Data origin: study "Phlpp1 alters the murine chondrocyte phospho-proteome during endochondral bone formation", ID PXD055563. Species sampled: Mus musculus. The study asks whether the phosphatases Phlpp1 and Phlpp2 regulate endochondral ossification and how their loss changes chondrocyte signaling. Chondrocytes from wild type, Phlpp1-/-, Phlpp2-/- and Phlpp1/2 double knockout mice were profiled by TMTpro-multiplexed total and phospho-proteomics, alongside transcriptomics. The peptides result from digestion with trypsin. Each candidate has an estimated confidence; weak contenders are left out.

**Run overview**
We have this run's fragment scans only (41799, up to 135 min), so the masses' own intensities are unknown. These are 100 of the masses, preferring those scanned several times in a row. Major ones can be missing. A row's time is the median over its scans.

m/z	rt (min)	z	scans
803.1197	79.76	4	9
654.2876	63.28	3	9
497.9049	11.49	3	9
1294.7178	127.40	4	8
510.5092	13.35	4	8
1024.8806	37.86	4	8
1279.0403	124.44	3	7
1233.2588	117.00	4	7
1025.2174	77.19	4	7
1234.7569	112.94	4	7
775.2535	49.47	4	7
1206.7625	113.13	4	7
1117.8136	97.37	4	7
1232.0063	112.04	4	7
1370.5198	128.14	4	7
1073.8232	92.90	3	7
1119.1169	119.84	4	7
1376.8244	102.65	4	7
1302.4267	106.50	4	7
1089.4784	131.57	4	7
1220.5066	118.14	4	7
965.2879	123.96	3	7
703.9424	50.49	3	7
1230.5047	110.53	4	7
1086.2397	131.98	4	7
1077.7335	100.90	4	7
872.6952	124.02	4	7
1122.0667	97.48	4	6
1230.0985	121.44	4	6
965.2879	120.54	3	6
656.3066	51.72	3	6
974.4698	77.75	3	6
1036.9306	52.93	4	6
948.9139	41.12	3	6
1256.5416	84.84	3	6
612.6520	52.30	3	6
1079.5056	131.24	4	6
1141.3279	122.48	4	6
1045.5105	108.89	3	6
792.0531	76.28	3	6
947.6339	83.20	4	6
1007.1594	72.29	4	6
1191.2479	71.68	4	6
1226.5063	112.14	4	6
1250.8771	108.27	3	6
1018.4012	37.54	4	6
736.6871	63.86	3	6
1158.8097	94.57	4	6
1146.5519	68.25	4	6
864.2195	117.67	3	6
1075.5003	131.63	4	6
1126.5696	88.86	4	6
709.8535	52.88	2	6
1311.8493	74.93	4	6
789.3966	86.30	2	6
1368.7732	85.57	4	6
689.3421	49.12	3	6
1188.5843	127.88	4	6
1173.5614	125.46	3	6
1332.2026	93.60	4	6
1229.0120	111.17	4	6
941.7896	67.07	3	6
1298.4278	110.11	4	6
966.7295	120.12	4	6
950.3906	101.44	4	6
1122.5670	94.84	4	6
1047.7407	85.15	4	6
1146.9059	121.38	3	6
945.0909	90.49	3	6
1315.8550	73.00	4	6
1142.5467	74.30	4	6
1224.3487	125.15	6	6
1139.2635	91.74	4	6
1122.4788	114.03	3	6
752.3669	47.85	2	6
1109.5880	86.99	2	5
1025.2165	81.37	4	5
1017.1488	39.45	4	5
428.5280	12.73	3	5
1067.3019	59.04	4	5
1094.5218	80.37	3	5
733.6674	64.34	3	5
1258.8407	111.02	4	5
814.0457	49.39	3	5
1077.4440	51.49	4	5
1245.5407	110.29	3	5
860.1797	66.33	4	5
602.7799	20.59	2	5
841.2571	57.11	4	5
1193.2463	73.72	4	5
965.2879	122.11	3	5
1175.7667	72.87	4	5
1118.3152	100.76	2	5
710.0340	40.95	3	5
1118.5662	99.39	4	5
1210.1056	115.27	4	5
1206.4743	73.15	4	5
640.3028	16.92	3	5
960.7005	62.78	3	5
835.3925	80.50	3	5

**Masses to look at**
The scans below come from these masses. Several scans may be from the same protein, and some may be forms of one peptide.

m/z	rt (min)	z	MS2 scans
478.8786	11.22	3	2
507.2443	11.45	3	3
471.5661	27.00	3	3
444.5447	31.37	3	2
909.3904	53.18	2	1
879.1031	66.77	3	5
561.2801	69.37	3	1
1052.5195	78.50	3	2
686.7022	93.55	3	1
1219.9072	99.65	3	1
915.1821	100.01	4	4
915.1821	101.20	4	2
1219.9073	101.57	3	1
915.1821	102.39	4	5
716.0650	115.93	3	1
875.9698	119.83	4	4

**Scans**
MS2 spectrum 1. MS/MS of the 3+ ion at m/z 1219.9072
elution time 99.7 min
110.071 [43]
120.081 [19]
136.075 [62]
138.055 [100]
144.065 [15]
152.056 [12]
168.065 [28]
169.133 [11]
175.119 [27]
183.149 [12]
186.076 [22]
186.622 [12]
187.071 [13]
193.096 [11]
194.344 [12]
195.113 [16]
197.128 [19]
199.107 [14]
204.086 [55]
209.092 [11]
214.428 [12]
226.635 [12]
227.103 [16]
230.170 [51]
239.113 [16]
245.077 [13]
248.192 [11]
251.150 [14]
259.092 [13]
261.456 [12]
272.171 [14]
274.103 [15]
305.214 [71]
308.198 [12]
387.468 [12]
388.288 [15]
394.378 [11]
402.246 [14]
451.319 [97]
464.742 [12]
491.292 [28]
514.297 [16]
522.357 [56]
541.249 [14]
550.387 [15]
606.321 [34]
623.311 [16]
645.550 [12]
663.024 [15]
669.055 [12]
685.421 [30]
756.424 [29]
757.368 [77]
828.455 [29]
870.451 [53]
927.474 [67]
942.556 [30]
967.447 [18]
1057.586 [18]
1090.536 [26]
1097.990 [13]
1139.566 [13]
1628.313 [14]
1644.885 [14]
Proposed peptide: [TMTpro]-WDS[Phospho]YENMSADGEVLHTQGPVDGSLYAK[TMTpro]
Confidence: high
Explained peaks: 110.07 immonium H, 136.08 immonium Y, 274.10 SAD internal, 305.21 tag ion, 451.32 y1, 491.29 b1, 522.36 y2, 606.32 b2, 685.42 y3, 942.56 y6, 967.45 b5-H3PO4, 1057.59 y7

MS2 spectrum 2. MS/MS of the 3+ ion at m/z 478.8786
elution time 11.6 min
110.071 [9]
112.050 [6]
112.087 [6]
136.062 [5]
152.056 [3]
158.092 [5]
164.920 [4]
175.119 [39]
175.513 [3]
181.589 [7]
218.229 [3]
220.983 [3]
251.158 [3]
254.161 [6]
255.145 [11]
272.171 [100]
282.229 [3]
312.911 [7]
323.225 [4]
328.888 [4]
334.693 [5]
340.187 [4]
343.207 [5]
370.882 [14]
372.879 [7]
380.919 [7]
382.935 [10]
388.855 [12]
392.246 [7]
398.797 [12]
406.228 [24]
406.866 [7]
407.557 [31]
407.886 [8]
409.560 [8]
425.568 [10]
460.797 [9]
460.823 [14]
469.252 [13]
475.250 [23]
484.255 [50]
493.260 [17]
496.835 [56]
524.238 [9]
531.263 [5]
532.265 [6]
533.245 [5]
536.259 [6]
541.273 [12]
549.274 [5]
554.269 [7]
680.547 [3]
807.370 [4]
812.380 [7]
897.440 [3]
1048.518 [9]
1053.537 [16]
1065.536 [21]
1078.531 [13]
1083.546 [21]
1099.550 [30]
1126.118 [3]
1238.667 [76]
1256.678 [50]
Proposed peptide: [TMTpro]-SHRGS[Phospho]SS[Phospho]PR
Confidence: high
Explained peaks: 110.07 immonium H, 112.09 immonium R-NH3, 158.09 y1-NH3, 175.12 y1, 254.16 y2-H2O, 255.15 y2-NH3, 272.17 y2, 334.69 b3-NH3^2, 343.21 b3^2, 392.25 b1, 406.23 b5-H3PO4^2, 533.25 b7-H3PO4^2

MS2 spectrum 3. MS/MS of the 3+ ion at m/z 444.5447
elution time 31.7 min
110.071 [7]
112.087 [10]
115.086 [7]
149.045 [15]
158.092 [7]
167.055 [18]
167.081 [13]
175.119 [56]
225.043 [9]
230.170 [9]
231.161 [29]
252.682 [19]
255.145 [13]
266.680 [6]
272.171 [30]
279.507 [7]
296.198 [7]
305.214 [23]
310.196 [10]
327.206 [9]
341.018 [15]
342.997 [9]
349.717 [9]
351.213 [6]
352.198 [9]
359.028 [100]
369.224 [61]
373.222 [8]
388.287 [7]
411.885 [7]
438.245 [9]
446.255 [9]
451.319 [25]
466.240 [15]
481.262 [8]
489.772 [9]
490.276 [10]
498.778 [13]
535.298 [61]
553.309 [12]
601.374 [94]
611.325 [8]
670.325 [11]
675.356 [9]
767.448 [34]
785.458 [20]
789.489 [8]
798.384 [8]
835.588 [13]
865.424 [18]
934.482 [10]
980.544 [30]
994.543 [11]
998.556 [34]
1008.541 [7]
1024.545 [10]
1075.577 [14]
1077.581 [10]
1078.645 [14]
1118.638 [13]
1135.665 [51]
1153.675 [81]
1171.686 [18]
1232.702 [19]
Proposed peptide: [TMTpro]-RAS[Phospho]PS[Phospho]PPR
Confidence: very high
Explained peaks: 112.09 immonium R-NH3, 158.09 y1-NH3, 175.12 y1, 231.16 b1^2, 255.15 y2-NH3, 266.68 b2^2, 272.17 y2, 305.21 tag ion, 349.72 b4-H3PO4^2, 351.21 y3-H2O, 352.20 y3-NH3, 369.22 y3, 411.89 prec-H3PO4^3, 438.25 y4-H3PO4, 535.30 y5-H3PO4, 601.37 b3-H3PO4, 865.42 b5-H3PO4

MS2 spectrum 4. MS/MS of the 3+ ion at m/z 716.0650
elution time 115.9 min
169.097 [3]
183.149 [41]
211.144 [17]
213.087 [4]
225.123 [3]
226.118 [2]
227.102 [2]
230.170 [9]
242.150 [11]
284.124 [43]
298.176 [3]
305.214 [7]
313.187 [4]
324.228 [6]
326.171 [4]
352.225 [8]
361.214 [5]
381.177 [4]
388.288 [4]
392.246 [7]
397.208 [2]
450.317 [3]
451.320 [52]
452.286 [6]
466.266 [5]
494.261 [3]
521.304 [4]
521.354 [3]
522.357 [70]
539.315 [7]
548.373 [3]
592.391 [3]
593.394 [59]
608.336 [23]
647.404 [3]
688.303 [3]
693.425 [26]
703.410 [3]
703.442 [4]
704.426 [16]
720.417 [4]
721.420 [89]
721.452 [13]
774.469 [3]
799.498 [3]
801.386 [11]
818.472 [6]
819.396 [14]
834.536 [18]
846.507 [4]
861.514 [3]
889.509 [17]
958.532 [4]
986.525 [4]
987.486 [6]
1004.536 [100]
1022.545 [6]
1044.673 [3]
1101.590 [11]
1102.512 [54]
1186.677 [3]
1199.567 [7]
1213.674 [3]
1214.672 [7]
Proposed peptide: [TMTpro]-SFS[Phospho]LPADPILQAAK[TMTpro]
Confidence: very high
Explained peaks: 169.10 PA internal, 183.15 LP-CO internal, 211.14 LP internal, 213.09 DP internal, 242.15 LQ internal, 284.12 PAD internal, 305.21 tag ion, 313.19 LQA internal, 324.23 PIL internal, 326.17 DPI internal, 381.18 PADP internal, 392.25 b1, 397.21 LPAD internal, 451.32 y1, 452.29 PILQ internal, 494.26 PADPI internal, 521.30 b2-H2O, 522.36 y2, 539.32 b2, 593.39 y3, 608.34 b3-H3PO4, 688.30 b3-H2O, 703.44 y4-H2O, 704.43 y4-NH3, 721.42 b4-H3PO4, 721.45 y4, 801.39 b4-H2O, 818.47 b5-H3PO4, 819.40 b4, 834.54 y5, 889.51 b6-H3PO4, 987.49 b6, 1004.54 b7-H3PO4, 1044.67 y7, 1101.59 b8-H3PO4, 1102.51 b7, 1199.57 b8, 1214.67 b9-H3PO4

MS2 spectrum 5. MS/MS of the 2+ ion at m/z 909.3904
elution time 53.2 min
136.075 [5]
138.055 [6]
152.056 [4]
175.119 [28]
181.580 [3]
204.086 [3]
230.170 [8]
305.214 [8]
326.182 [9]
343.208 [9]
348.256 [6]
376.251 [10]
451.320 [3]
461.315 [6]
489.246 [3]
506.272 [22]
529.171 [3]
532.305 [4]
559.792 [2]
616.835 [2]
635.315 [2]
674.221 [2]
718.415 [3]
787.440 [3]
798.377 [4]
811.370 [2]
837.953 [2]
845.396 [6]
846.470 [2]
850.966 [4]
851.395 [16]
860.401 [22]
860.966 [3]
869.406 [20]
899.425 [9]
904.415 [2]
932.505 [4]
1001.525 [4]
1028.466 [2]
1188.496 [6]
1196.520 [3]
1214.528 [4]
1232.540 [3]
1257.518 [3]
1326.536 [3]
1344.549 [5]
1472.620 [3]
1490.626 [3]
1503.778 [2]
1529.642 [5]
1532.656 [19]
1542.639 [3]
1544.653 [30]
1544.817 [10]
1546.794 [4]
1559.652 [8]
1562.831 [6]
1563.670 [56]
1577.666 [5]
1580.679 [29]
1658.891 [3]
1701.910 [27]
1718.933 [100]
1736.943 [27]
Proposed peptide: [TMTpro]-ASS[Phospho]C[Carbamidomethyl]ETYEYPAR
Confidence: high
Runners-up: [TMTpro]-AS[Phospho]SC[Carbamidomethyl]ETYEYPAR (very low)
The site of the modification is ambiguous.
Explained peaks, assuming the first: 136.08 immonium Y, 175.12 y1, 305.21 tag ion, 326.18 y3-NH3, 343.21 y3, 348.26 a1, 376.25 b1, 489.25 y4-NH3, 506.27 y4, 532.31 b3-H3PO4, 635.32 y5, 798.38 y6, 860.40 prec-H3PO4^2, 899.43 y7, 1028.47 y8, 1188.50 y9, 1214.53 b8-H3PO4, 1257.52 y10-H3PO4, 1344.55 y11-H3PO4

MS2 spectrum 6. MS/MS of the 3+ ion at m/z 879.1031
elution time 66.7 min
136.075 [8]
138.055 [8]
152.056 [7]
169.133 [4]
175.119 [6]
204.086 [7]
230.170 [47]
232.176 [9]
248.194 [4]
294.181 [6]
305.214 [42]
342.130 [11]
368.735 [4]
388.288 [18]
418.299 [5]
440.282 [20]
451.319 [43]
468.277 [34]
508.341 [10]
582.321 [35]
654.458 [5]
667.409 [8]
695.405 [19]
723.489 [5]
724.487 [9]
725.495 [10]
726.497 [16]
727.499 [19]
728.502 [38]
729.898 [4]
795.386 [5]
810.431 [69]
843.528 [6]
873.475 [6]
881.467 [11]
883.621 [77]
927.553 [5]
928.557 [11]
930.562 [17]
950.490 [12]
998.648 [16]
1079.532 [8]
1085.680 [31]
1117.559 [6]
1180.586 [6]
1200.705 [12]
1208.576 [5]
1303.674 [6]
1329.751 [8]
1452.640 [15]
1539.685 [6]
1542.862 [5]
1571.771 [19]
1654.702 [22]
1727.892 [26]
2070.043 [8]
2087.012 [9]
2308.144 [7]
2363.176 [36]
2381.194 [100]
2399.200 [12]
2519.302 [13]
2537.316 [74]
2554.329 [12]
Proposed peptide: [TMTpro]-YNLDASEEEDS[Phospho]N[Deamidated]K[TMTpro]K[TMTpro]
Confidence: high
Explained peaks: 136.08 immonium Y, 305.21 tag ion, 440.28 a1, 451.32 y1, 468.28 b1, 582.32 b2, 667.41 a3, 695.41 b3, 810.43 b4, 881.47 b5, 883.62 y2, 950.49 b6-H2O, 998.65 y3, 1079.53 b7-H2O, 1208.58 b8-H2O, 1452.64 b10-H2O, 1539.69 b11-H3PO4, 1654.70 b12-H3PO4, 1727.89 y10-H3PO4, 2070.04 y13-H3PO4, 2087.01 b13-H3PO4

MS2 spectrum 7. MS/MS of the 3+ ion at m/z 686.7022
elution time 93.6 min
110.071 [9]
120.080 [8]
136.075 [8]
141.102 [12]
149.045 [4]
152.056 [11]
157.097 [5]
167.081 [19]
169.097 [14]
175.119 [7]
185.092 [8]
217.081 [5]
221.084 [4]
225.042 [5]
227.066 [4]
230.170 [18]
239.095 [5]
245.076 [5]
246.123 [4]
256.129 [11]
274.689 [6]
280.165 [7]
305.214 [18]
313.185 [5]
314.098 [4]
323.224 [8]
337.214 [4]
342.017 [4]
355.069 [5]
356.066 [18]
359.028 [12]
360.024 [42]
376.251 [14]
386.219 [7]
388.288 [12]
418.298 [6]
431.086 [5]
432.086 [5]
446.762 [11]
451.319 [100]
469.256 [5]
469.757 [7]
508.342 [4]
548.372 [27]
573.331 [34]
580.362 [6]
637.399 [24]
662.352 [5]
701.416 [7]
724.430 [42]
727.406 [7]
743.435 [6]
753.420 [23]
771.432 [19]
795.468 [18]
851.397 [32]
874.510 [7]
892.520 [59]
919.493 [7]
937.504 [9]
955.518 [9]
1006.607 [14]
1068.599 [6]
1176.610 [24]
Proposed peptide: [TMTpro]-AQS[Phospho]PTPSLPASWK[TMTpro]
Confidence: very high
Explained peaks: 141.10 PA-CO internal, 157.10 PS-CO internal, 167.08 PS-H2O internal, 169.10 PA internal, 185.09 PS internal, 256.13 PAS internal, 305.21 tag ion, 376.25 b1, 446.76 y5^2, 451.32 y1, 573.33 b3-H3PO4, 637.40 y2, 724.43 y3, 771.43 b5-H3PO4, 795.47 y4, 851.40 b5-H2O, 874.51 y5-H2O, 892.52 y5, 955.52 b7-H3PO4, 1068.60 b8-H3PO4

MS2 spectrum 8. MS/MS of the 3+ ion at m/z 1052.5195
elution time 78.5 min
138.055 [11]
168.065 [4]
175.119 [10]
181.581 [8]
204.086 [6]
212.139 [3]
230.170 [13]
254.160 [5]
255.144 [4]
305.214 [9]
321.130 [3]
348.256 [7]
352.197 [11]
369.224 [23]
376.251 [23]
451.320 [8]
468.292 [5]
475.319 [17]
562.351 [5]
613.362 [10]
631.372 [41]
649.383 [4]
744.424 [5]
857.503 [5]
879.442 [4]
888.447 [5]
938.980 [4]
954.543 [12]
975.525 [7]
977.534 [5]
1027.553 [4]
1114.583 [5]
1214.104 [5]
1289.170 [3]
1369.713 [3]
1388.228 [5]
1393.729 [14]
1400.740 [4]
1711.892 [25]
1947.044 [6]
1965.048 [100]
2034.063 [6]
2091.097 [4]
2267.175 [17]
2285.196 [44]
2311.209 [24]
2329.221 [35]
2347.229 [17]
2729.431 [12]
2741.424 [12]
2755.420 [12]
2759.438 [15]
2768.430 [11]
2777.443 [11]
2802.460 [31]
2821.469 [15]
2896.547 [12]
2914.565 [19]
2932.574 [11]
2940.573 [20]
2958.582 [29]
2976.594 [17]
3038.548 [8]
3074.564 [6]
Proposed peptide: [TMTpro]-AVSS[Phospho]PPTS[Phospho]PRPGSAATISSSASNIVPPR
Confidence: high
Explained peaks: 175.12 y1, 254.16 y2-H2O, 255.14 y2-NH3, 305.21 tag ion, 348.26 a1, 352.20 y3-NH3, 369.22 y3, 376.25 b1, 468.29 y4, 475.32 b2, 562.35 b3, 631.37 b4-H3PO4, 1027.55 y10, 1114.58 y11, 1214.10 y24^2, 1711.89 y18, 1947.04 y20-H2O, 1965.05 y20, 2034.06 y21-H3PO4, 2329.22 y24-H3PO4

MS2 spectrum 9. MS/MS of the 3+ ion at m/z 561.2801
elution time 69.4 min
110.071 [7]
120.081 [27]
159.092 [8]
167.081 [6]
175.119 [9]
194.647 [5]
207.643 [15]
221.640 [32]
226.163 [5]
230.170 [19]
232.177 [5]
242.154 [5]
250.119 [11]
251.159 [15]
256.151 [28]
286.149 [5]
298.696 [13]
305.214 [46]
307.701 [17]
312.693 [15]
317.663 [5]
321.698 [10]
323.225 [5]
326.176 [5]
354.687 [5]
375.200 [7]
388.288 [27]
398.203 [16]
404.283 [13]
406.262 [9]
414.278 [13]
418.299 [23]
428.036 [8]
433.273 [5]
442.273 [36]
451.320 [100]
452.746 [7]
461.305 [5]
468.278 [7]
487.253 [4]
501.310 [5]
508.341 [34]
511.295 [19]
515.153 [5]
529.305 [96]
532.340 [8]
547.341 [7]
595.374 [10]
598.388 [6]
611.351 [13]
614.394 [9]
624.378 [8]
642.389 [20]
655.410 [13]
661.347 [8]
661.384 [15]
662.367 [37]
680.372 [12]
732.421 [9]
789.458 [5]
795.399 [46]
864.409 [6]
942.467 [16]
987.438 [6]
Proposed peptide: [TMTpro]-HSLFDS[Phospho]C[Carbamidomethyl]K[TMTpro]
Confidence: very high
Explained peaks: 110.07 immonium H, 120.08 immonium F, 221.64 b1^2, 226.16 y1^2, 256.15 b2-H2O^2, 305.21 tag ion, 312.69 b3-H2O^2, 321.70 b3^2, 398.20 y4-H3PO4^2, 414.28 a1, 442.27 b1, 451.32 y1, 452.75 b5^2, 487.25 b6-H3PO4^2, 501.31 a2, 511.30 b2-H2O, 529.31 b2, 611.35 y2, 614.39 a3, 624.38 b3-H2O, 642.39 b3, 680.37 y3-H3PO4, 789.46 b4, 795.40 y4-H3PO4, 942.47 y5-H3PO4

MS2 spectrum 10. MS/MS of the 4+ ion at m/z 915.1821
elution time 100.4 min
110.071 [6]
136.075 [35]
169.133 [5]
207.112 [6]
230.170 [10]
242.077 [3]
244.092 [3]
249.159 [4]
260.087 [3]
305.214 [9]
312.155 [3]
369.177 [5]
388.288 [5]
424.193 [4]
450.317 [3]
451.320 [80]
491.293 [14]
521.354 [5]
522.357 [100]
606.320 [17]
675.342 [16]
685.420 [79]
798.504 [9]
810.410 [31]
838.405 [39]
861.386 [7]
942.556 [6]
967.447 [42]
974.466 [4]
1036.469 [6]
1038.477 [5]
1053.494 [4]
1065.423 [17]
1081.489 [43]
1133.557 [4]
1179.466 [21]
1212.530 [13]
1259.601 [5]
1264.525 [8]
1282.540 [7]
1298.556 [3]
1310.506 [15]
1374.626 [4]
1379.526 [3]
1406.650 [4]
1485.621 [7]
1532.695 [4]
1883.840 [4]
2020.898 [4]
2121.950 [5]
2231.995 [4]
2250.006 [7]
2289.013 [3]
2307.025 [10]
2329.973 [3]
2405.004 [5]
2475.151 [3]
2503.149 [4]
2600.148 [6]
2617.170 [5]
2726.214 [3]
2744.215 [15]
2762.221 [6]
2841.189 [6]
The same neutral mass as scan 1, at another charge. The peaks in common include that scan's b1, b2, y1, y2, y3 and y6.
Proposed peptide: [TMTpro]-WDS[Phospho]YENMSADGEVLHTQGPVDGSLYAK[TMTpro]
Confidence: very high
Explained peaks: 110.07 immonium H, 136.08 immonium Y, 242.08 DGS-H2O internal, 244.09 EN internal, 260.09 DGS internal, 305.21 tag ion, 312.16 PVD internal, 369.18 GPVD internal, 424.19 HTQG internal, 451.32 y1, 491.29 b1, 522.36 y2, 606.32 b2, 675.34 b3-H3PO4, 685.42 y3, 798.50 y4, 838.41 b4-H3PO4, 942.56 y6, 967.45 b5-H3PO4, 1065.42 b5, 1081.49 b6-H3PO4, 1179.47 b6, 1212.53 b7-H3PO4, 1310.51 b7, 1379.53 b8-H2O, 1485.62 b10-H3PO4, 1883.84 b14-H3PO4, 2020.90 b15-H3PO4, 2121.95 b16-H3PO4, 2250.01 b17-H3PO4, 2307.03 b18-H3PO4, 2329.97 b17-H2O, 2405.00 b18, 2503.15 b20-H3PO4, 2762.22 b23-H3PO4

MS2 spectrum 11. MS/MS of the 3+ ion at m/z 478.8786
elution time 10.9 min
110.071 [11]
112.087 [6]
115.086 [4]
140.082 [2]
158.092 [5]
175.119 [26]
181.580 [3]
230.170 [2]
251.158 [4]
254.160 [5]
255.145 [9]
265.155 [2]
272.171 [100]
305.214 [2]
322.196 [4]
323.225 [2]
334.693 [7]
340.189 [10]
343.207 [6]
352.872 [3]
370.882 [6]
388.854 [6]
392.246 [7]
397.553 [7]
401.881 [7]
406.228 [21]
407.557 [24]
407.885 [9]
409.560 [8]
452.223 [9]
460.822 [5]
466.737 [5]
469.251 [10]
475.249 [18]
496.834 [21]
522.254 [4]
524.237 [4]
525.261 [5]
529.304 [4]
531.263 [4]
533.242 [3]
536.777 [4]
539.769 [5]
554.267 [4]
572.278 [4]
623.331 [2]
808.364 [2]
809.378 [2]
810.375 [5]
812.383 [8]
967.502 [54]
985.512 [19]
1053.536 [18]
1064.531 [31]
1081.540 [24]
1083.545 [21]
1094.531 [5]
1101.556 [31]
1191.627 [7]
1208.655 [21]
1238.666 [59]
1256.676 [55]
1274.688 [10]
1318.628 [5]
Same precursor as scan 2. Shared peaks include that scan's b1, b3^2, y1 and y2.
Proposed peptide: [TMTpro]-SHRGS[Phospho]SS[Phospho]PR
Confidence: high
Explained peaks: 110.07 immonium H, 112.09 immonium R-NH3, 158.09 y1-NH3, 175.12 y1, 254.16 y2-H2O, 255.15 y2-NH3, 265.16 b2^2, 272.17 y2, 305.21 tag ion, 334.69 b3-NH3^2, 343.21 b3^2, 392.25 b1, 406.23 b5-H3PO4^2, 529.30 b2, 533.24 b7-H3PO4^2

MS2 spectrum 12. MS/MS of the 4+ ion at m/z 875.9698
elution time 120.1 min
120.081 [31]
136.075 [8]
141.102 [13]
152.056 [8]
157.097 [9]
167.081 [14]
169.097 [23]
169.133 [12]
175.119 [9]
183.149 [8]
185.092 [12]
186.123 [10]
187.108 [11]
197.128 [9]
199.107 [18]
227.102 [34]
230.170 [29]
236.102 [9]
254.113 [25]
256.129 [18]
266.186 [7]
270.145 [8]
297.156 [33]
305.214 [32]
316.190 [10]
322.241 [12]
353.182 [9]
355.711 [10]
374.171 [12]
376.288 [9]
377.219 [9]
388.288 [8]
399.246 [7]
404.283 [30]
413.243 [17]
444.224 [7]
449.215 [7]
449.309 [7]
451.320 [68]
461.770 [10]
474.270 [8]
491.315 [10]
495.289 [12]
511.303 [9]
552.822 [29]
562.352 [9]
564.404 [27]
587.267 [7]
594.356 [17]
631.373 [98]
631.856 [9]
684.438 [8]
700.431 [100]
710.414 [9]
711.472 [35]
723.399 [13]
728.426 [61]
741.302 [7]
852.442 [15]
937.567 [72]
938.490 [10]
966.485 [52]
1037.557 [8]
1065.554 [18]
Proposed peptide: [TMTpro]-VSAS[Phospho]PPPVTASTPAQFTSVSPAVPEFLK[TMTpro]
Confidence: high
Explained peaks: 120.08 immonium F, 256.13 SPA internal, 270.15 TPA internal, 297.16 PAQ internal, 305.21 tag ion, 374.17 PEF internal, 376.29 a1, 404.28 b1, 444.22 PAQF internal, 451.32 y1, 491.32 b2, 562.35 b3, 564.40 y2, 594.36 y8-NH3^2, 631.37 b4-H3PO4, 711.47 y3, 728.43 b5-H3PO4, 937.57 y5

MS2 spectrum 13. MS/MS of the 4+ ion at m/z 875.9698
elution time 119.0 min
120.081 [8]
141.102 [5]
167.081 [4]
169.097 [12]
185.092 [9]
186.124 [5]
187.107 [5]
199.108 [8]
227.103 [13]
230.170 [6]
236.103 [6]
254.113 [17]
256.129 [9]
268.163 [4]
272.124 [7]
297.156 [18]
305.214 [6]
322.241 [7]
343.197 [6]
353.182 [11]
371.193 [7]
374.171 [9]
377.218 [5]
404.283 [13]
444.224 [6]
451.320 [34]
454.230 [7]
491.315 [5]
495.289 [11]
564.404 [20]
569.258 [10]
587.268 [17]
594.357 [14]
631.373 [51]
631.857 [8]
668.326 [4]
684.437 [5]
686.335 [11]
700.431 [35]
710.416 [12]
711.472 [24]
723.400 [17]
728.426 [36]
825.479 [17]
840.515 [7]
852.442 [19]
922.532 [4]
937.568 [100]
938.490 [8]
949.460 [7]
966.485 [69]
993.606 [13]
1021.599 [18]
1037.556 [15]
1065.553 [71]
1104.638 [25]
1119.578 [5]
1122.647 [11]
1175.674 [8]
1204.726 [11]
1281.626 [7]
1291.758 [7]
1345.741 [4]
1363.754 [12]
Same precursor as scan 12. Recurring here: scan 12's b1, b2, y1, y2, y3 and y5.
Proposed peptide: [TMTpro]-VSAS[Phospho]PPPVTASTPAQFTSVSPAVPEFLK[TMTpro]
Confidence: very high
Explained peaks: 120.08 immonium F, 256.13 SPA internal, 268.16 PAV internal, 297.16 PAQ internal, 305.21 tag ion, 371.19 SVSP internal, 374.17 PEF internal, 404.28 b1, 444.22 PAQF internal, 451.32 y1, 491.32 b2, 564.40 y2, 594.36 y8-NH3^2, 631.37 b4-H3PO4, 711.47 y3, 728.43 b5-H3PO4, 825.48 b6-H3PO4, 840.52 y4, 922.53 b7-H3PO4, 937.57 y5, 1021.60 b8-H3PO4, 1119.58 b8, 1122.65 b9-H3PO4, 1204.73 y8, 1291.76 y9

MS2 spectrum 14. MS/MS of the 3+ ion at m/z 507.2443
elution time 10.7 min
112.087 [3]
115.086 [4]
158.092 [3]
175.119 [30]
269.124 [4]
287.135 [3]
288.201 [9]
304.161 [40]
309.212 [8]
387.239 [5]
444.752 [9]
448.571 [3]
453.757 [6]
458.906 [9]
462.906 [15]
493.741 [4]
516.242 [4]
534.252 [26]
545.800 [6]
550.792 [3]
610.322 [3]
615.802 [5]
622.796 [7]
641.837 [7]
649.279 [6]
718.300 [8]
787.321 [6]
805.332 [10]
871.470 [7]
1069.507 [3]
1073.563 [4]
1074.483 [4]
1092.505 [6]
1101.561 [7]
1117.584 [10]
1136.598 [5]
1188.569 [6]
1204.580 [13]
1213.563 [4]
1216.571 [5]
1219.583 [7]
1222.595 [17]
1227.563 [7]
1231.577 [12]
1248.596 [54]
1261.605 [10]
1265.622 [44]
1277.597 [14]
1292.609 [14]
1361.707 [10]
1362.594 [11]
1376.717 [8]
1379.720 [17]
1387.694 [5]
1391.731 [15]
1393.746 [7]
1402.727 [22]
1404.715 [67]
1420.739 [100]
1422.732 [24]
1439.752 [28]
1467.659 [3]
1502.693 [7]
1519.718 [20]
Proposed peptide: [TMTpro]-RRSS[Phospho]DTEER
Confidence: moderate
Runners-up: [TMTpro]-RRS[Phospho]SDTEER (very low)
The site of the modification is ambiguous.
Explained peaks, assuming the first: 112.09 immonium R-NH3, 158.09 y1-NH3, 175.12 y1, 287.14 y2-NH3, 304.16 y2, 309.21 b2^2, 387.24 b4-H3PO4^2, 444.75 b5-H3PO4^2, 493.74 b5^2, 516.24 y4-H2O, 534.25 y4, 649.28 y5, 718.30 y6-H3PO4, 805.33 y7-H3PO4, 1069.51 b6-H2O, 1188.57 a7, 1216.57 b7, 1519.72 prec

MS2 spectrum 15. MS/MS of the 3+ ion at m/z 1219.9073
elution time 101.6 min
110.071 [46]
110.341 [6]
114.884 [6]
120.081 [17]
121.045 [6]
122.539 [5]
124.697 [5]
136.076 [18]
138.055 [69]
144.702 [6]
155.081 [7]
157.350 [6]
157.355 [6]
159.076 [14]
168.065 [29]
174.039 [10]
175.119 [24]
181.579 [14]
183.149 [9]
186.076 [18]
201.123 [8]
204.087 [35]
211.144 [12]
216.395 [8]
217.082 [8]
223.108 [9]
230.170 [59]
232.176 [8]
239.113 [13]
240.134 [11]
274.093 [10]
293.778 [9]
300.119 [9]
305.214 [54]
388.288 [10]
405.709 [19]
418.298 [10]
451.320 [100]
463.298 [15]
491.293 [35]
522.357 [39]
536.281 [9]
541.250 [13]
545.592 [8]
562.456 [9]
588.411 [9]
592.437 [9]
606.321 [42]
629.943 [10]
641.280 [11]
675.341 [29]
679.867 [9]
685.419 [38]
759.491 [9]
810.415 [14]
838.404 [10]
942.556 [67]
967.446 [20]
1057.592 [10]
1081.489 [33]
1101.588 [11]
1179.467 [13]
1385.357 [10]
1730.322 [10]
Same precursor as scan 1, but 2 min later. Shared peaks include that scan's b1, b2, y1, y2, y3, y6 and y7.
Proposed peptide: [TMTpro]-WDS[Phospho]YENMSADGEVLHTQGPVDGSLYAK[TMTpro]
Confidence: high
Explained peaks: 110.07 immonium H, 136.08 immonium Y, 155.08 GP internal, 159.08 SA internal, 201.12 SL internal, 239.11 HT internal, 305.21 tag ion, 451.32 y1, 463.30 a1, 491.29 b1, 522.36 y2, 606.32 b2, 675.34 b3-H3PO4, 685.42 y3, 838.40 b4-H3PO4, 942.56 y6, 967.45 b5-H3PO4, 1057.59 y7, 1081.49 b6-H3PO4, 1179.47 b6

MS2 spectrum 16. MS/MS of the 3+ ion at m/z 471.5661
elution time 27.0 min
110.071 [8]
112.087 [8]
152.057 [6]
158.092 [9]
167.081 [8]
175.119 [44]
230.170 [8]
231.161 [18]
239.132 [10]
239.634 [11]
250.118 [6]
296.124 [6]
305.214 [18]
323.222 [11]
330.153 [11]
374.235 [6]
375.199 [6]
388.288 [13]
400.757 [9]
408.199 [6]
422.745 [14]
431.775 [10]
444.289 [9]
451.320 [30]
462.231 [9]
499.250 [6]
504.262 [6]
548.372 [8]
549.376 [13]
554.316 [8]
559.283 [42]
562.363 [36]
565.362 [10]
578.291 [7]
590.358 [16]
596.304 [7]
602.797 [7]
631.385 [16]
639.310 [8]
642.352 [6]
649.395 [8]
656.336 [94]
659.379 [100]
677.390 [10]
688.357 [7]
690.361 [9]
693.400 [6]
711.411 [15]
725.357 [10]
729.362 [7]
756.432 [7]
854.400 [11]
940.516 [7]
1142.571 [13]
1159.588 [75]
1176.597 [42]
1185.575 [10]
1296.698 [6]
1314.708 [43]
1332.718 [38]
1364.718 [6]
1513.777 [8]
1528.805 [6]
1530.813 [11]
Proposed peptide: [TMTpro]-RES[Phospho]PPSAER
Confidence: very high
Explained peaks: 112.09 immonium R-NH3, 158.09 y1-NH3, 175.12 y1, 231.16 b1^2, 305.21 tag ion, 375.20 y3, 462.23 y4, 559.28 y5, 562.36 a2, 590.36 b2, 639.31 y6-NH3, 656.34 y6, 659.38 b3-H3PO4, 725.36 y7-H3PO4, 729.36 a3, 756.43 b4-H3PO4, 940.52 b6-H3PO4

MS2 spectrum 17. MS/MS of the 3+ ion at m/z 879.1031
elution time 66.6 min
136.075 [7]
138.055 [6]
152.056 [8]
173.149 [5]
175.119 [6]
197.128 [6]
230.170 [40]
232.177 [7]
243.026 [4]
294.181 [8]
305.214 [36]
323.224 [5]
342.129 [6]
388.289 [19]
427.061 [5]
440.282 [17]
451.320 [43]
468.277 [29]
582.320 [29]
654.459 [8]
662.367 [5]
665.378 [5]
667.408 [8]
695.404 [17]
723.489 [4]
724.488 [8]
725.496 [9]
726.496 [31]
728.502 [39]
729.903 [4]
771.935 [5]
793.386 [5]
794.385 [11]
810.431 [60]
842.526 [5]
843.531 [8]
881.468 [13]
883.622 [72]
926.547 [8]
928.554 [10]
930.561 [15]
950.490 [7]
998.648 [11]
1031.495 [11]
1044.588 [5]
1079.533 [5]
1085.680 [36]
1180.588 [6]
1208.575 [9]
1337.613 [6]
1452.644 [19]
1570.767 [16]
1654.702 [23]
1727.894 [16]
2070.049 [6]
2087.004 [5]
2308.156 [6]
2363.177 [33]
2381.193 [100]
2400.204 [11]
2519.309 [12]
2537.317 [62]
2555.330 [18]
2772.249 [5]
Same precursor as scan 6 and at about the same time. Shared peaks include that scan's b1, b2, b3, b4, b5, y1, y2 and y3.
Proposed peptide: [TMTpro]-YNLDASEEEDS[Phospho]N[Deamidated]K[TMTpro]K[TMTpro]
Confidence: moderate
Explained peaks: 136.08 immonium Y, 305.21 tag ion, 440.28 a1, 451.32 y1, 468.28 b1, 582.32 b2, 667.41 a3, 695.40 b3, 810.43 b4, 881.47 b5, 883.62 y2, 950.49 b6-H2O, 998.65 y3, 1079.53 b7-H2O, 1208.58 b8-H2O, 1337.61 b9-H2O, 1452.64 b10-H2O, 1654.70 b12-H3PO4, 1727.89 y10-H3PO4, 2070.05 y13-H3PO4, 2087.00 b13-H3PO4

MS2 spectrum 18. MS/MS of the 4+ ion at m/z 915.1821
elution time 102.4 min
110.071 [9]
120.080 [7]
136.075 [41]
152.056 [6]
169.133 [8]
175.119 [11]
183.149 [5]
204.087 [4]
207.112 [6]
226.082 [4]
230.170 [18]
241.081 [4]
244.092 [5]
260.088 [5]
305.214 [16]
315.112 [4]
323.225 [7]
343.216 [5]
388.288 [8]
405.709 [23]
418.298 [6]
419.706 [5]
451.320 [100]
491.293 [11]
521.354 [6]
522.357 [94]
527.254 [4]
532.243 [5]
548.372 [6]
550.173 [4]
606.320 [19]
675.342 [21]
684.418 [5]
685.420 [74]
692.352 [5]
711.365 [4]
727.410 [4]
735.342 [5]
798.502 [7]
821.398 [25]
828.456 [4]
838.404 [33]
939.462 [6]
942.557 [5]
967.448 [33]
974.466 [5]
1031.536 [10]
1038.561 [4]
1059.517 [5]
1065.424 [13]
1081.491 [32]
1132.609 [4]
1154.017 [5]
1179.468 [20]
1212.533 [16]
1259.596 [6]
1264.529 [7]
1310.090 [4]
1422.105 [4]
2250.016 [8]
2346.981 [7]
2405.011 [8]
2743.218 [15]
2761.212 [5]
Same precursor as scan 10, but 2 min later. Recurring here: scan 10's b5, b6, b18, y1, y2, y3, y4 and y6.
Proposed peptide: [TMTpro]-WDS[Phospho]YENMSADGEVLHTQGPVDGSLYAK[TMTpro]
Confidence: very high
Explained peaks: 110.07 immonium H, 136.08 immonium Y, 226.08 EN-H2O internal, 244.09 EN internal, 260.09 DGS internal, 305.21 tag ion, 343.22 y3^2, 451.32 y1, 491.29 b1, 522.36 y2, 606.32 b2, 675.34 b3-H3PO4, 685.42 y3, 798.50 y4, 838.40 b4-H3PO4, 942.56 y6, 967.45 b5-H3PO4, 1065.42 b5, 1081.49 b6-H3PO4, 1154.02 b18-H3PO4^2, 1179.47 b6, 1212.53 b7-H3PO4, 1422.11 b23-NH3^2, 2250.02 b17-H3PO4, 2405.01 b18

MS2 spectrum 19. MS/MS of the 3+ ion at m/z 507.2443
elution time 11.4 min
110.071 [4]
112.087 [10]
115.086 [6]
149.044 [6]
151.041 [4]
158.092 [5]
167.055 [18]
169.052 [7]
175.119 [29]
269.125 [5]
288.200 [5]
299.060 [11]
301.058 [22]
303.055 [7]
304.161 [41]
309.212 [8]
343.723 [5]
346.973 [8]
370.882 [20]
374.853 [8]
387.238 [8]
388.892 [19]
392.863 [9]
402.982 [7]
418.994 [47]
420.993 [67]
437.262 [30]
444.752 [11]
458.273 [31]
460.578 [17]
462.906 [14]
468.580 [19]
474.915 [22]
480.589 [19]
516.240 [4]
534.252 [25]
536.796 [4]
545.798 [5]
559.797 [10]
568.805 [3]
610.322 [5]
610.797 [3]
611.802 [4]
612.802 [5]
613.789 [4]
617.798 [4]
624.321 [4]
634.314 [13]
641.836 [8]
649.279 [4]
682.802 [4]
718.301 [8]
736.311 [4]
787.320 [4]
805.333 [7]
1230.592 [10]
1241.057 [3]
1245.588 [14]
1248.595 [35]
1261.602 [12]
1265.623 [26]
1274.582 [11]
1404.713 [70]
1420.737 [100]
Proposed peptide: [TMTpro]-RRS[Phospho]SDTEER
Confidence: high
Explained peaks: 112.09 immonium R-NH3, 158.09 y1-NH3, 175.12 y1, 304.16 y2, 309.21 b2^2, 343.72 b3-H3PO4^2, 387.24 b4-H3PO4^2, 444.75 b5-H3PO4^2, 516.24 y4-H2O, 534.25 y4, 559.80 b7-H3PO4^2, 624.32 b8-H3PO4^2, 649.28 y5, 718.30 y6-H2O, 736.31 y6, 805.33 y7-H3PO4

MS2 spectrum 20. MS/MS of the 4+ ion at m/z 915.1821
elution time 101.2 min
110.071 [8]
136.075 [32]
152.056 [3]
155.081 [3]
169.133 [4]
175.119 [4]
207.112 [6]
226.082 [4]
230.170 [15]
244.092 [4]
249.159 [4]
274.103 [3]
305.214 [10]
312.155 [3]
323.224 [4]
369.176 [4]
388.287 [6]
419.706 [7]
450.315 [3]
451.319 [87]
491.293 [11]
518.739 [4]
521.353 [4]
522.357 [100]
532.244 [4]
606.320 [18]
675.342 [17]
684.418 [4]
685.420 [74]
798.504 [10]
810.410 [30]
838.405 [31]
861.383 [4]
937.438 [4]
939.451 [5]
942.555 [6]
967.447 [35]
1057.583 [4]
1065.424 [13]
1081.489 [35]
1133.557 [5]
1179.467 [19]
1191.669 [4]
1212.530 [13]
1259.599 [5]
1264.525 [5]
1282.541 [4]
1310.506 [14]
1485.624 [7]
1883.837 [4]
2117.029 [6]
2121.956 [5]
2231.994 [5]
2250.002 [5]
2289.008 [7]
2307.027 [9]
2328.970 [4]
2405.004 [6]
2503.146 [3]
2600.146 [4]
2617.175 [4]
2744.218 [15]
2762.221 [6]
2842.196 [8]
Same precursor as scan 10. The peaks in common include that scan's b6, b7, b18, y1, y2, y3, y4 and y6.
Proposed peptide: [TMTpro]-WDS[Phospho]YENMSADGEVLHTQGPVDGSLYAK[TMTpro]
Confidence: very high
Explained peaks: 110.07 immonium H, 136.08 immonium Y, 155.08 GP internal, 226.08 EN-H2O internal, 244.09 EN internal, 274.10 SAD internal, 305.21 tag ion, 312.16 PVD internal, 369.18 GPVD internal, 451.32 y1, 491.29 b1, 522.36 y2, 606.32 b2, 675.34 b3-H3PO4, 685.42 y3, 798.50 y4, 838.41 b4-H3PO4, 942.56 y6, 967.45 b5-H3PO4, 1057.58 y7, 1065.42 b5, 1081.49 b6-H3PO4, 1179.47 b6, 1212.53 b7-H3PO4, 1310.51 b7, 1485.62 b10-H3PO4, 1883.84 b14-H3PO4, 2121.96 b16-H3PO4, 2250.00 b17-H3PO4, 2307.03 b18-H3PO4, 2405.00 b18, 2503.15 b20-H3PO4, 2762.22 b23-H3PO4, 2842.20 b23-H2O

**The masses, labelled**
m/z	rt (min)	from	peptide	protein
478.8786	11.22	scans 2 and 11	[TMTpro]-SHRGS[Phospho]SS[Phospho]PR	Zranb2
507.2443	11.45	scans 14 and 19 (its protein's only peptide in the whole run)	[TMTpro]-RRS[Phospho]SDTEER	N4bp1 (rests on one peptide)
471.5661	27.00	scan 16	[TMTpro]-RES[Phospho]PPSAER	Tns3
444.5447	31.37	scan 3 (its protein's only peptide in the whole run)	[TMTpro]-RAS[Phospho]PS[Phospho]PPR	Znf318 (rests on one peptide)
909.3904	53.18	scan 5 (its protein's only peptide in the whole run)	[TMTpro]-ASS[Phospho]C[Carbamidomethyl]ETYEYPAR (site uncertain)	Gab2 (rests on one peptide)
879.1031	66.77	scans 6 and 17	[TMTpro]-YNLDASEEEDS[Phospho]N[Deamidated]K[TMTpro]K[TMTpro]	Zranb2
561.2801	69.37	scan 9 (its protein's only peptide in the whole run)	[TMTpro]-HSLFDS[Phospho]C[Carbamidomethyl]K[TMTpro]	Slc15a4 (rests on one peptide)
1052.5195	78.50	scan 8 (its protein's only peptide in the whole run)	[TMTpro]-AVSS[Phospho]PPTS[Phospho]PRPGSAATISSSASNIVPPR	Srp72 (rests on one peptide)
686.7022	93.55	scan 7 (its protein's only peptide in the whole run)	[TMTpro]-AQS[Phospho]PTPSLPASWK[TMTpro]	Synpo2 (rests on one peptide)
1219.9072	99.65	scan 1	[TMTpro]-WDS[Phospho]YENMSADGEVLHTQGPVDGSLYAK[TMTpro]	Tns3
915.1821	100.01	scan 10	[TMTpro]-WDS[Phospho]YENMSADGEVLHTQGPVDGSLYAK[TMTpro]	Tns3
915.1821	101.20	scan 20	[TMTpro]-WDS[Phospho]YENMSADGEVLHTQGPVDGSLYAK[TMTpro]	Tns3
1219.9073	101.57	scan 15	[TMTpro]-WDS[Phospho]YENMSADGEVLHTQGPVDGSLYAK[TMTpro]	Tns3
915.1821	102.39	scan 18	[TMTpro]-WDS[Phospho]YENMSADGEVLHTQGPVDGSLYAK[TMTpro]	Tns3
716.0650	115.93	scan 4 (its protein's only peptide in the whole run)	[TMTpro]-SFS[Phospho]LPADPILQAAK[TMTpro]	Ppp1r3g (rests on one peptide)
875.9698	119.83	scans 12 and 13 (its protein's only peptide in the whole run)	[TMTpro]-VSAS[Phospho]PPPVTASTPAQFTSVSPAVPEFLK[TMTpro]	Mrtfb (rests on one peptide)

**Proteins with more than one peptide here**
- Scans 1, 10, 15, 16, 18 and 20: 2 peptides of Tensin-3 (Tns3, Q5SSZ5). These scans cover residues 330-356 and 932-940 of its 1440 residues.
- Scans 2, 6 and 11: 2 peptides of Zinc finger Ran-binding domain-containing protein 2 (Zranb2, Q9R020). These scans cover residues 183-196 and 262-270 of its 330 residues. Scan 17 may belong here too.